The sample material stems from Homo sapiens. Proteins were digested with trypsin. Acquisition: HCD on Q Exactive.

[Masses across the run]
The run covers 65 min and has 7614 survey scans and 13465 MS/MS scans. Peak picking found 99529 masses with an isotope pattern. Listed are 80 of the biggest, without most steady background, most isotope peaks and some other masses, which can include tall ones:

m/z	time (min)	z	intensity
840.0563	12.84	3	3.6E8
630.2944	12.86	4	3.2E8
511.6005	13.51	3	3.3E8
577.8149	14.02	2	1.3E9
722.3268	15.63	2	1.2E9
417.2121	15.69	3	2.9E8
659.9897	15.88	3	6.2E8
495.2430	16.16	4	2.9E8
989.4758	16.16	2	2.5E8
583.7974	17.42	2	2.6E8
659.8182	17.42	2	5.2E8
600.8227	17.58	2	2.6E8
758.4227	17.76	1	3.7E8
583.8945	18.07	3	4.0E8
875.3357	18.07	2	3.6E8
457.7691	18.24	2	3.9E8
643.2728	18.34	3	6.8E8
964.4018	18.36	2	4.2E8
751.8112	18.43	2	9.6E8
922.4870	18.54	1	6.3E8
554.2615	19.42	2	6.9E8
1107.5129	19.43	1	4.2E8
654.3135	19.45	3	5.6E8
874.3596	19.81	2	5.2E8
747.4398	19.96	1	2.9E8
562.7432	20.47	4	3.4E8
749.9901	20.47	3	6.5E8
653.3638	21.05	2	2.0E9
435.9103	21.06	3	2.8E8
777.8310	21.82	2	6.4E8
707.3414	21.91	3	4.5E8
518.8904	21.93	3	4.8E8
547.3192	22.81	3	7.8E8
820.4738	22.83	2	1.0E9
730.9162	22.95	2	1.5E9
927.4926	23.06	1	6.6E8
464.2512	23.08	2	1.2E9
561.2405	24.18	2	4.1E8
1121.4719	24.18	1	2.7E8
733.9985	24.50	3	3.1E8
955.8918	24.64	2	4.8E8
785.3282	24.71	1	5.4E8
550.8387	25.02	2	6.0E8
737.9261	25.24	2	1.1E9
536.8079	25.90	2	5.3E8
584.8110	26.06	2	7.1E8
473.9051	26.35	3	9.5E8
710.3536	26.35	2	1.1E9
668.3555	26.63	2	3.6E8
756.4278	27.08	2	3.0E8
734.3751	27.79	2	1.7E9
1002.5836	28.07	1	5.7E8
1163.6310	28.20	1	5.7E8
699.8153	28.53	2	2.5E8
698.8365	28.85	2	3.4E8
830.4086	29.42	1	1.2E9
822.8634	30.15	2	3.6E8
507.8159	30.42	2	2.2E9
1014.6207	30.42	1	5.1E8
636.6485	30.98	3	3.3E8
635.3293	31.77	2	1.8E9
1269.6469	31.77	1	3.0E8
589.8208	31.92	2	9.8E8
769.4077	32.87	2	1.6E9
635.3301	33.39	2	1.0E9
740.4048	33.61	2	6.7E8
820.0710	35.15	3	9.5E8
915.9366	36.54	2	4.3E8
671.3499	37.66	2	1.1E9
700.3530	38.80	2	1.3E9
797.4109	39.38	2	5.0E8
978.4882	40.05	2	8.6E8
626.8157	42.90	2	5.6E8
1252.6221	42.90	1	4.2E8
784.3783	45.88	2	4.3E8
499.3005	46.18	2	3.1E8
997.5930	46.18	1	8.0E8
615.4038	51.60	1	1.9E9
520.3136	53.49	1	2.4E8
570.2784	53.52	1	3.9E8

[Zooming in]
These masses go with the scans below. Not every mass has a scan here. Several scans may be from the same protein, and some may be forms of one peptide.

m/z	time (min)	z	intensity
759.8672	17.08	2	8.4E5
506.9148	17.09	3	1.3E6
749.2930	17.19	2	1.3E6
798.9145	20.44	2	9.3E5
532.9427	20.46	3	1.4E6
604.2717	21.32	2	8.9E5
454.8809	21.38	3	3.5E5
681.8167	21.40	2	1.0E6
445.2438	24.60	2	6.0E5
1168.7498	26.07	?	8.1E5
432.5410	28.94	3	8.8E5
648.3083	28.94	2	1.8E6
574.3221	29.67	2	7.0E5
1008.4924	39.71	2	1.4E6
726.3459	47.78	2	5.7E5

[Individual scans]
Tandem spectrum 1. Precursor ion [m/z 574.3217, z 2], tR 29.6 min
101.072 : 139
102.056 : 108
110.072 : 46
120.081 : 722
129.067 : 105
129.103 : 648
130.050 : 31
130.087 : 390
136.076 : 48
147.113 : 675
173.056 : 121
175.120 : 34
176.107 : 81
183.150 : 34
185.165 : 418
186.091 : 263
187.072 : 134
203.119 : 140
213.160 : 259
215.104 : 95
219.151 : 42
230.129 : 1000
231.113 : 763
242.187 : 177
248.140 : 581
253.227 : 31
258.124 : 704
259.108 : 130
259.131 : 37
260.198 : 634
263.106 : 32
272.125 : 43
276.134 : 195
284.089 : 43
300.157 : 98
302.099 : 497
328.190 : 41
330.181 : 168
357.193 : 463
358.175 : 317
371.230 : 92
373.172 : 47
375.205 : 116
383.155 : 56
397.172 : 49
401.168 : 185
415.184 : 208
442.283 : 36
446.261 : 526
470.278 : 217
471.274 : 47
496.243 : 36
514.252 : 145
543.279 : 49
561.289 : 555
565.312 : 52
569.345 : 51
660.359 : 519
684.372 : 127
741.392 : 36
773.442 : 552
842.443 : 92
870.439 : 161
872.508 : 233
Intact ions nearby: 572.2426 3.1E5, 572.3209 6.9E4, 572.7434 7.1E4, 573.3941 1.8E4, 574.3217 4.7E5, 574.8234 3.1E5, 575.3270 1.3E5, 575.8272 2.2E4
Shortlist:
1. QFVLVDGELK - confident
Protein: Extracellular tyrosine-protein kinase PKDCC (PKDCC, Q504Y2)
Matched peaks: 147.113 is y1 +K; 260.198 is y2 +L; 446.261 is y4 +GE; 561.289 is y5 +D; 660.359 is y6 +V; 773.442 is y7 +L; 872.508 is y8 +V; 276.134 is b2 +QF; 375.205 is b3 +V; 129.103 is y1-H2O; 130.087 is y1-NH3; 242.187 is y2-H2O; 371.230 is y3-H2O; 543.279 is y5-H2O; 258.124 is b2-H2O; 259.108 is b2-NH3; 357.193 is b3-H2O; 358.175 is b3-NH3; 470.278 is b4-H2O; 569.345 is b5-H2O; 684.372 is b6-H2O; 741.392 is b7-H2O; 870.439 is b8-H2O; 101.072 is a1; 248.140 is a2; 565.312 is precursor-H2O 2+; 173.056 is int. DG; 185.165 is int. VL-CO; 187.072 is int. GE; 213.160 is int. VL; 215.104 is int. VD; 272.125 is int. VDG; 284.089 is int. DGE-H2O; 300.157 is int. GEL; 302.099 is int. DGE; 328.190 is int. LVD; 401.168 is int. VDGE; 415.184 is int. DGEL; 102.056 is imm. E; 120.081 is imm. F

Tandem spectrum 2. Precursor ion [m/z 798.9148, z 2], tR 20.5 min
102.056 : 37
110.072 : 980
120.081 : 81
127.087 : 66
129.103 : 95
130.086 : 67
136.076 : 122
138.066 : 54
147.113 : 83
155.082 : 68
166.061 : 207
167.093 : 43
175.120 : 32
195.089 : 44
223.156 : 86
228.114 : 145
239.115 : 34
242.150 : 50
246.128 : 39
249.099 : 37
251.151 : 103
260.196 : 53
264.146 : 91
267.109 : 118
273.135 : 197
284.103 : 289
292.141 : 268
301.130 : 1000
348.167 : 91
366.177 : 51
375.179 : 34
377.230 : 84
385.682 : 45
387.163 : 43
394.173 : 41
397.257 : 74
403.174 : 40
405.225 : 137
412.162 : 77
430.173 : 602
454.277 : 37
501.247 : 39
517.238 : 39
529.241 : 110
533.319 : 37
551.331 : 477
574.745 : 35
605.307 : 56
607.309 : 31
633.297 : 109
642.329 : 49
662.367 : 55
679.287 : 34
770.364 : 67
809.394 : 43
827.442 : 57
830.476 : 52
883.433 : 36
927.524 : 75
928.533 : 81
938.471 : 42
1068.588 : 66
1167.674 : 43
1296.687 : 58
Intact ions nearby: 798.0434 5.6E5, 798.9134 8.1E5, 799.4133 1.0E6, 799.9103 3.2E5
Shortlist:
1. YHEVLQFEPGHIK - confident
Protein: Platelet-derived growth factor D (PDGFD, Q9GZP0)
Matched peaks: 147.113 is y1 +K; 260.196 is y2 +I; 397.257 is y3 +H; 454.277 is y4 +G; 551.331 is y5 +P; 827.442 is y7 +FE; 1068.588 is y9 +LQ; 1296.687 is y11 +EV; 301.130 is b2 +YH; 430.173 is b3 +E; 529.241 is b4 +V; 642.329 is b5 +L; 129.103 is y1-H2O; 130.086 is y1-NH3; 662.367 is y6-H2O; 938.471 is y8-NH3; 412.162 is b3-H2O; 273.135 is a2; 501.247 is a4; 127.087 is int. PG-CO; 155.082 is int. PG; 167.093 is int. GH-CO; 195.089 is int. GH; 223.156 is int. HI-CO; 239.115 is int. HE-CO; 242.150 is int. LQ; 249.099 is int. HE-H2O; 251.151 is int. HI; 267.109 is int. HE; 292.141 is int. PGH; 348.167 is int. HEV-H2O; 366.177 is int. HEV; 405.225 is int. PGHI; 102.056 is imm. E; 110.072 is imm. H; 120.081 is imm. F; 136.076 is imm. Y

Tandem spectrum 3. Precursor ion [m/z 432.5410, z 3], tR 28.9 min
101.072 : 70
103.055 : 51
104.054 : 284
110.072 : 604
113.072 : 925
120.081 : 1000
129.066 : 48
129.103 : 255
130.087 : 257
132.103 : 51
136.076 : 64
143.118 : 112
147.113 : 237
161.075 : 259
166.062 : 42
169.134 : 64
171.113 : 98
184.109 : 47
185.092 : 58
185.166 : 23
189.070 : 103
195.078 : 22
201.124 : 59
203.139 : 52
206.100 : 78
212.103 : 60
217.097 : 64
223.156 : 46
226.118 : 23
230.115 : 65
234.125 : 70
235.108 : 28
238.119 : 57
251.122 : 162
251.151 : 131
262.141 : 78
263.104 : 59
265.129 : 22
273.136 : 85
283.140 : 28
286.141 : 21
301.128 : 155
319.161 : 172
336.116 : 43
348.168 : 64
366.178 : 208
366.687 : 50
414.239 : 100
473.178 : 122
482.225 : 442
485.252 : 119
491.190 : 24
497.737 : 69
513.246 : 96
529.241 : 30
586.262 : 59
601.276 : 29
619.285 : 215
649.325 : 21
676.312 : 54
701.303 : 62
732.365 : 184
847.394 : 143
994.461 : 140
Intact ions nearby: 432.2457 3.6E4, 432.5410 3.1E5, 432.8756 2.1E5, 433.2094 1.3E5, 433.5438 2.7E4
Shortlist:
1. VTRDM[+15.9949]IC[+57.0215]AGEK - confident
Protein: Mannan-binding lectin serine protease 1 (MASP1, P48740)
Matched peaks: 147.113 is y1 +K; 201.124 is b2 +VT; 619.285 is b5 +RDM[+15.9949]; 732.365 is b6 +I; 366.687 is b6 2+; 482.225 is b8 2+ +C[+57.0215]A; 129.103 is y1-H2O; 130.087 is y1-NH3; 601.276 is b5-H2O; 104.054 is imm. M

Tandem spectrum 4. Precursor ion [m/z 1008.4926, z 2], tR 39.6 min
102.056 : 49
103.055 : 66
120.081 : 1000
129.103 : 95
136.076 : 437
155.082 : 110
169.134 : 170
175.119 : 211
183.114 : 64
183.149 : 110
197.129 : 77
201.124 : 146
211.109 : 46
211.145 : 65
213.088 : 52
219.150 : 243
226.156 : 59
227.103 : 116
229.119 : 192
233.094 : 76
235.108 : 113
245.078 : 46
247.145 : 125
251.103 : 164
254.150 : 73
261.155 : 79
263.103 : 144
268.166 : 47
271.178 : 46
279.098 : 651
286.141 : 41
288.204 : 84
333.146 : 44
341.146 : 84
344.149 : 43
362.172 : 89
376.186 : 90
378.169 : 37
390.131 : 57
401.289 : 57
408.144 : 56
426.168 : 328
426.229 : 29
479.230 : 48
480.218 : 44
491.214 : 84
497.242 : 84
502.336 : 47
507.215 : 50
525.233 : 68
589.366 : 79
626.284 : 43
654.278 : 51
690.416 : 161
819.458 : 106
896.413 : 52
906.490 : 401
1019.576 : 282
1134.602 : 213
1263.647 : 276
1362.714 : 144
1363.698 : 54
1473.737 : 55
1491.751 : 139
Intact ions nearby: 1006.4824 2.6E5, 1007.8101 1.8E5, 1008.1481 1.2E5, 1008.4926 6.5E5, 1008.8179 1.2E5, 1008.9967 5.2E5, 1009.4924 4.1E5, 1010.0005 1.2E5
Shortlist:
1. YDFVEVEDISETSTIIR - confident
Protein: Platelet-derived growth factor D (PDGFD, Q9GZP0)
Matched peaks: 175.119 is y1 +R; 288.204 is y2 +I; 401.289 is y3 +I; 502.336 is y4 +T; 589.366 is y5 +S; 690.416 is y6 +T; 819.458 is y7 +E; 906.490 is y8 +S; 1019.576 is y9 +I; 1134.602 is y10 +D; 1263.647 is y11 +E; 1362.714 is y12 +V; 1491.751 is y13 +E; 279.098 is b2 +YD; 426.168 is b3 +F; 525.233 is b4 +V; 654.278 is b5 +E; 271.178 is y2-NH3; 1473.737 is y13-H2O; 251.103 is a2; 497.242 is a4; 626.284 is a5; 183.114 is int. IS-H2O; 201.124 is int. IS; 211.109 is int. VE-H2O; 219.150 is int. FV-CO; 229.119 is int. VE; 235.108 is int. DF-CO; 245.078 is int. ED; 247.145 is int. FV; 263.103 is int. DF; 344.149 is int. VED; 362.172 is int. DFV; 376.186 is int. FVE; 491.214 is int. DFVE; 102.056 is imm. E; 120.081 is imm. F; 136.076 is imm. Y

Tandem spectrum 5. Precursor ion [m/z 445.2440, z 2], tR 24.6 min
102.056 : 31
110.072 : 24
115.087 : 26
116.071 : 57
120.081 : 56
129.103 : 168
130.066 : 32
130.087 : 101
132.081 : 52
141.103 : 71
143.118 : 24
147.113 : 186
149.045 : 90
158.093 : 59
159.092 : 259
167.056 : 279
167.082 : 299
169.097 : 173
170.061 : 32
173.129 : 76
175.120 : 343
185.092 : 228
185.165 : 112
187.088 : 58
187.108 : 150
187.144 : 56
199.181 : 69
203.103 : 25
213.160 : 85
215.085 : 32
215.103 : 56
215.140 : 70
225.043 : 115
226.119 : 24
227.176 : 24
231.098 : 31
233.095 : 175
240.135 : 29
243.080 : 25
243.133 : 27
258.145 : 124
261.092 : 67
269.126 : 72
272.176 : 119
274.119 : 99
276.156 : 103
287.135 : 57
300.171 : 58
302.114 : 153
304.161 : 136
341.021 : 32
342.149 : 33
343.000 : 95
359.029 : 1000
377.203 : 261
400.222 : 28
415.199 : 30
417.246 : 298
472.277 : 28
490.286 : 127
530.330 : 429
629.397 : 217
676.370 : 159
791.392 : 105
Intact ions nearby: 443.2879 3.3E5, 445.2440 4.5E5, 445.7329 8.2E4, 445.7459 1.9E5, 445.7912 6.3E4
Shortlist:
1. EMVLLER - confident
Protein: Extracellular tyrosine-protein kinase PKDCC (PKDCC, Q504Y2)
Matched peaks: 175.120 is y1 +R; 304.161 is y2 +E; 417.246 is y3 +L; 530.330 is y4 +L; 629.397 is y5 +V; 261.092 is b2 +EM; 158.093 is y1-NH3; 287.135 is y2-NH3; 400.222 is y3-NH3; 243.080 is b2-H2O; 342.149 is b3-H2O; 102.056 is a1; 233.095 is a2

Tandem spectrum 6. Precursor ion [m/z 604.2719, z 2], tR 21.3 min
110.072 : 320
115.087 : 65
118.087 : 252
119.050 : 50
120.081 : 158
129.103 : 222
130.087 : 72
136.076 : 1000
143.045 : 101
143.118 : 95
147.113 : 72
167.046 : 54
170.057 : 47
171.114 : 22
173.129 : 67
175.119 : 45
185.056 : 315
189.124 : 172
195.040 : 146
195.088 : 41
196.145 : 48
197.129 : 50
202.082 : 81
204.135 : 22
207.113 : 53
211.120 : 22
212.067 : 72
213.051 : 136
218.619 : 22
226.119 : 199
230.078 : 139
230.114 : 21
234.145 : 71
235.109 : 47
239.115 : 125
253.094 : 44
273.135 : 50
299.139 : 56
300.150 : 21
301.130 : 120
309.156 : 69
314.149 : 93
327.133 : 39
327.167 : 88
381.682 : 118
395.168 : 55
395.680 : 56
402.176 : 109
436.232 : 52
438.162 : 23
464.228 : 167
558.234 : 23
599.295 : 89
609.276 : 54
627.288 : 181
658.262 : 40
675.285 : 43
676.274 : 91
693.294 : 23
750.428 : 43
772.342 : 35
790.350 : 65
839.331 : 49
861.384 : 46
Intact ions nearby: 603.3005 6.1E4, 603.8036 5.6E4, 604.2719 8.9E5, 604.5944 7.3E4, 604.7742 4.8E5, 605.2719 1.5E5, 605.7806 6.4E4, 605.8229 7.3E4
Shortlist:
1. DNPQTHYYAV - confident
Matched peaks: 118.087 is y1 +V; 189.124 is y2 +A; 230.078 is b2 +DN; 327.133 is b3 +P; 693.294 is b6 +QTH; 171.114 is y2-H2O; 212.067 is b2-H2O; 213.051 is b2-NH3; 438.162 is b4-NH3; 675.285 is b6-H2O; 676.274 is b6-NH3; 839.331 is b7-NH3; 202.082 is a2; 299.139 is a3; 309.156 is int. PQT-H2O; 327.167 is int. PQT; 402.176 is int. THY; 464.228 is int. PQTH; 627.288 is int. PQTHY; 790.350 is int. PQTHYY; 110.072 is imm. H; 136.076 is imm. Y

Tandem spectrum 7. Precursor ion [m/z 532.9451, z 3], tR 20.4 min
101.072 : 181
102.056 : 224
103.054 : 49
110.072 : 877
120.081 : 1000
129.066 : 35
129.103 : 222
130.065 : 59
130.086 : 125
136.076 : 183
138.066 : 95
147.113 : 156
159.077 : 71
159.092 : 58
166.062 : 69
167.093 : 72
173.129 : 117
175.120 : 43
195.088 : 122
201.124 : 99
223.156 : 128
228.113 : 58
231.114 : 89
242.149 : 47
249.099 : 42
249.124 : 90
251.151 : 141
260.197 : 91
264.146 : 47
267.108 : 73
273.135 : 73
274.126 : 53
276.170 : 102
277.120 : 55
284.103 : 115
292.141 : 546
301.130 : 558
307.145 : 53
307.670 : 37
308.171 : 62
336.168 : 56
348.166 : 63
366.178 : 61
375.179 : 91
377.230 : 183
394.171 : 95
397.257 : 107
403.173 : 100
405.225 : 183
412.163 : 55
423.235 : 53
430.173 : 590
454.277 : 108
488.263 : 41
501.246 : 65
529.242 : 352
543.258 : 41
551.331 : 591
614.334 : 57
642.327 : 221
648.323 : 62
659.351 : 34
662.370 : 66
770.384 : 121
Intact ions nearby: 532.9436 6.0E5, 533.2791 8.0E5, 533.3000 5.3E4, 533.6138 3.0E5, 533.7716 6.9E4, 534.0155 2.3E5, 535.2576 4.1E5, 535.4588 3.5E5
Same neutral mass as scan 2, in a different charge state and at about the same time. The peaks in common include that scan's b3, b4, b5, y1, y2, y3, y4 and y5.
Shortlist:
1. YHEVLQFEPGHIK - confident
Protein: Platelet-derived growth factor D (PDGFD, Q9GZP0)
Matched peaks: 147.113 is y1 +K; 260.197 is y2 +I; 397.257 is y3 +H; 454.277 is y4 +G; 551.331 is y5 +P; 276.170 is y5 2+; 301.130 is b2 +YH; 430.173 is b3 +E; 529.242 is b4 +V; 642.327 is b5 +L; 770.384 is b6 +Q; 129.103 is y1-H2O; 130.086 is y1-NH3; 412.163 is b3-H2O; 273.135 is a2; 501.246 is a4; 614.334 is a5; 167.093 is int. GH-CO; 195.088 is int. GH; 223.156 is int. HI-CO; 242.149 is int. LQ; 249.099 is int. HE-H2O; 249.124 is int. FE-CO; 251.151 is int. HI; 267.108 is int. HE; 277.120 is int. FE; 292.141 is int. PGH; 308.171 is int. GHI; 348.166 is int. HEV-H2O; 366.178 is int. HEV; 405.225 is int. PGHI; 101.072 is imm. Q; 102.056 is imm. E; 110.072 is imm. H; 120.081 is imm. F; 136.076 is imm. Y

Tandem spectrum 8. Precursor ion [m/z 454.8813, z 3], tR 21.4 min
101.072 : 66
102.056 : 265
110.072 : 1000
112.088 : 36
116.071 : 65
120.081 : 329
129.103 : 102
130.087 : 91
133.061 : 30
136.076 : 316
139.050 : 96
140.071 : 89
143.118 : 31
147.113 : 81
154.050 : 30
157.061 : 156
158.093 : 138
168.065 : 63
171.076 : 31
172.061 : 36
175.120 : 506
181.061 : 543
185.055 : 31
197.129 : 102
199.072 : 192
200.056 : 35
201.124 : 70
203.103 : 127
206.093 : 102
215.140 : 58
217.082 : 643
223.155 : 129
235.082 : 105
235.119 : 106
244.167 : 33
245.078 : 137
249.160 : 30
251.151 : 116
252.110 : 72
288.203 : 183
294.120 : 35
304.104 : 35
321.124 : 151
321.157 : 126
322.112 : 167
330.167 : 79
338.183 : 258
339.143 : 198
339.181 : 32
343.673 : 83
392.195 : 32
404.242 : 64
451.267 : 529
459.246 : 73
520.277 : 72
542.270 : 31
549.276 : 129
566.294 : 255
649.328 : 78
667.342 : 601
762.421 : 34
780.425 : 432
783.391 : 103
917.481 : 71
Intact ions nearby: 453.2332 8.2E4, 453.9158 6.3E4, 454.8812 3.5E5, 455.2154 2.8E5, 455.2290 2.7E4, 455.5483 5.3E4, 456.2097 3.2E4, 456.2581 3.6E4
Shortlist:
1. DESNHLTDLYR - confident
Protein: Platelet-derived growth factor D (PDGFD, Q9GZP0)
Matched peaks: 175.120 is y1 +R; 338.183 is y2 +Y; 451.267 is y3 +L; 566.294 is y4 +D; 667.342 is y5 +T; 780.425 is y6 +L; 917.481 is y7 +H; 459.246 is y7 2+; 245.078 is b2 +DE; 158.093 is y1-NH3; 321.157 is y2-NH3; 649.328 is y5-H2O; 762.421 is y6-H2O; 217.082 is a2; 197.129 is int. LT-H2O; 215.140 is int. LT; 223.155 is int. HL-CO; 251.151 is int. HL; 252.110 is int. NH; 330.167 is int. LTD; 339.143 is int. SNH; 102.056 is imm. E; 110.072 is imm. H; 112.088 is imm. R-NH3; 136.076 is imm. Y

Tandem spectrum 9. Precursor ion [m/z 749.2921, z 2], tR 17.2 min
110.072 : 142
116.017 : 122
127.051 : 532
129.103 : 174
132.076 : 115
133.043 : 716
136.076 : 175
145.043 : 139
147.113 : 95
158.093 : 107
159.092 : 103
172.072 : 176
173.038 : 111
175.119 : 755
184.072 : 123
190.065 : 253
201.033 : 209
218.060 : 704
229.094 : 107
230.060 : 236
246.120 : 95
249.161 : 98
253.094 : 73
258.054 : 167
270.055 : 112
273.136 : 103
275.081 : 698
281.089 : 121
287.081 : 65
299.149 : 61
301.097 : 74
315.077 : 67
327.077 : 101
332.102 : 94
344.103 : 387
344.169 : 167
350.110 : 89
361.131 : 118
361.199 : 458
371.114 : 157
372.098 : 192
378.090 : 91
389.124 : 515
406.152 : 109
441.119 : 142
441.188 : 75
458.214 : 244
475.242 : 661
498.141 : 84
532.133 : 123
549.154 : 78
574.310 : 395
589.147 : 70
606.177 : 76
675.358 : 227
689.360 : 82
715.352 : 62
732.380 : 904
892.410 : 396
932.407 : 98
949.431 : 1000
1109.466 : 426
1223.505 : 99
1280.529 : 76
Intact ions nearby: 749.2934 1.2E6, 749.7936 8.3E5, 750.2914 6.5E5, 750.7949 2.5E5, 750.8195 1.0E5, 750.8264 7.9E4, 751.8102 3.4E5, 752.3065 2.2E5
Shortlist:
1. C[+57.0215]GGNC[+57.0215]GC[+57.0215]GTVNWR - confident
Protein: Platelet-derived growth factor D (PDGFD, Q9GZP0)
Matched peaks: 175.119 is y1 +R; 361.199 is y2 +W; 475.242 is y3 +N; 574.310 is y4 +V; 675.358 is y5 +T; 732.380 is y6 +G; 892.410 is y7 +C[+57.0215]; 949.431 is y8 +G; 1109.466 is y9 +C[+57.0215]; 1223.505 is y10 +N; 1280.529 is y11 +G; 218.060 is b2 +C[+57.0215]G; 275.081 is b3 +G; 389.124 is b4 +N; 549.154 is b5 +C[+57.0215]; 606.177 is b6 +G; 158.093 is y1-NH3; 344.169 is y2-NH3; 458.214 is y3-NH3; 715.352 is y6-NH3; 932.407 is y8-NH3; 371.114 is b4-H2O; 372.098 is b4-NH3; 532.133 is b5-NH3; 589.147 is b6-NH3; 133.043 is a1; 190.065 is a2; 361.131 is a4; 172.072 is int. GN; 229.094 is int. GGN; 332.102 is int. GNC[+57.0215]; 378.090 is int. C[+57.0215]GC[+57.0215]; 159.092 is imm. W

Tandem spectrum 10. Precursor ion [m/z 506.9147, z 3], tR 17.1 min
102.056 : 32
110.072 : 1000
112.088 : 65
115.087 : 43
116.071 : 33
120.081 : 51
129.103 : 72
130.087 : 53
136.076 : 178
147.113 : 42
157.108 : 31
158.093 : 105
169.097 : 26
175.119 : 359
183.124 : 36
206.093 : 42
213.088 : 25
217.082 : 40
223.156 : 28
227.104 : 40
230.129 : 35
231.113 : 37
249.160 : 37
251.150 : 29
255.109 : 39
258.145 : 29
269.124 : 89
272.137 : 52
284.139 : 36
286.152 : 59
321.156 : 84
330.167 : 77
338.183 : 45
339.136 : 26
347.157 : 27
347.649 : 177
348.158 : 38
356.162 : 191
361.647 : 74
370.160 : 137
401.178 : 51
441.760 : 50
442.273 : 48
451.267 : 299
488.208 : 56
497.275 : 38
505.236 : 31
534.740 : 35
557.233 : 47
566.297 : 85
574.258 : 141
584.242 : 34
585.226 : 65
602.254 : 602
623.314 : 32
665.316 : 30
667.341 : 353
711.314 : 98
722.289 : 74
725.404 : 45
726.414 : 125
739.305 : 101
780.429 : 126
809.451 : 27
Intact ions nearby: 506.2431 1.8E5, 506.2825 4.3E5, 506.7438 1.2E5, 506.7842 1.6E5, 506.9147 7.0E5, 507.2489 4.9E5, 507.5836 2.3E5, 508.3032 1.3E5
Against scan 8, the neutral mass is about 156.10 Da heavier. Shared peaks include scan 8's y1, y2, y3, y4, y5 and y6. Shifted by that mass: scan 8's b2 to 401.178 (b3 here).
Shortlist:
1. RDESNHLTDLYR - confident
Protein: Platelet-derived growth factor D (PDGFD, Q9GZP0)
Matched peaks: 175.119 is y1 +R; 338.183 is y2 +Y; 451.267 is y3 +L; 566.297 is y4 +D; 667.341 is y5 +T; 780.429 is y6 +L; 272.137 is b2 +RD; 401.178 is b3 +E; 488.208 is b4 +S; 602.254 is b5 +N; 370.160 is b6 2+ +H; 534.740 is b9 2+ +LTD; 157.108 is y1-H2O; 158.093 is y1-NH3; 321.156 is y2-NH3; 255.109 is b2-NH3; 584.242 is b5-H2O; 585.226 is b5-NH3; 722.289 is b6-NH3; 361.647 is b6-NH3 2+; 574.258 is a5; 217.082 is int. ES; 223.156 is int. HL-CO; 251.150 is int. HL; 330.167 is int. LTD; 102.056 is imm. E; 110.072 is imm. H; 112.088 is imm. R-NH3; 136.076 is imm. Y

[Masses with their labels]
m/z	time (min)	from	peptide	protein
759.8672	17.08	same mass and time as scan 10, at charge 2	RDESNHLTDLYR	PDGFD
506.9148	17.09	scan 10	RDESNHLTDLYR	PDGFD
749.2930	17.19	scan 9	C[+57.0215]GGNC[+57.0215]GC[+57.0215]GTVNWR	PDGFD
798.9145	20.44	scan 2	YHEVLQFEPGHIK	PDGFD
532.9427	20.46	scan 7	YHEVLQFEPGHIK	PDGFD
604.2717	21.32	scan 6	DNPQTHYYAV	-
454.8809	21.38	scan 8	DESNHLTDLYR	PDGFD
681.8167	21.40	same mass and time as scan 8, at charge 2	DESNHLTDLYR	PDGFD
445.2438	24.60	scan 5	EMVLLER	PKDCC
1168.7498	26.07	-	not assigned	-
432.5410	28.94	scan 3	VTRDM[+15.9949]IC[+57.0215]AGEK	MASP1
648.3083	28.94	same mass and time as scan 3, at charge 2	VTRDM[+15.9949]IC[+57.0215]AGEK	MASP1
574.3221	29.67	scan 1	QFVLVDGELK	PKDCC
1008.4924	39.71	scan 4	YDFVEVEDISETSTIIR	PDGFD
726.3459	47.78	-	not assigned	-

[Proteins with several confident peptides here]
- Scans 1 and 5: 2 peptides of Extracellular tyrosine-protein kinase PKDCC (PKDCC, Q504Y2). These scans cover residues 199-205 and 283-292 of its 493 residues.
- Scans 2, 4, 7, 8, 9 and 10: 5 peptides of Platelet-derived growth factor D (PDGFD, Q9GZP0). These scans cover residues 40-51, 111-127, 302-314 and 327-339 of its 370 residues.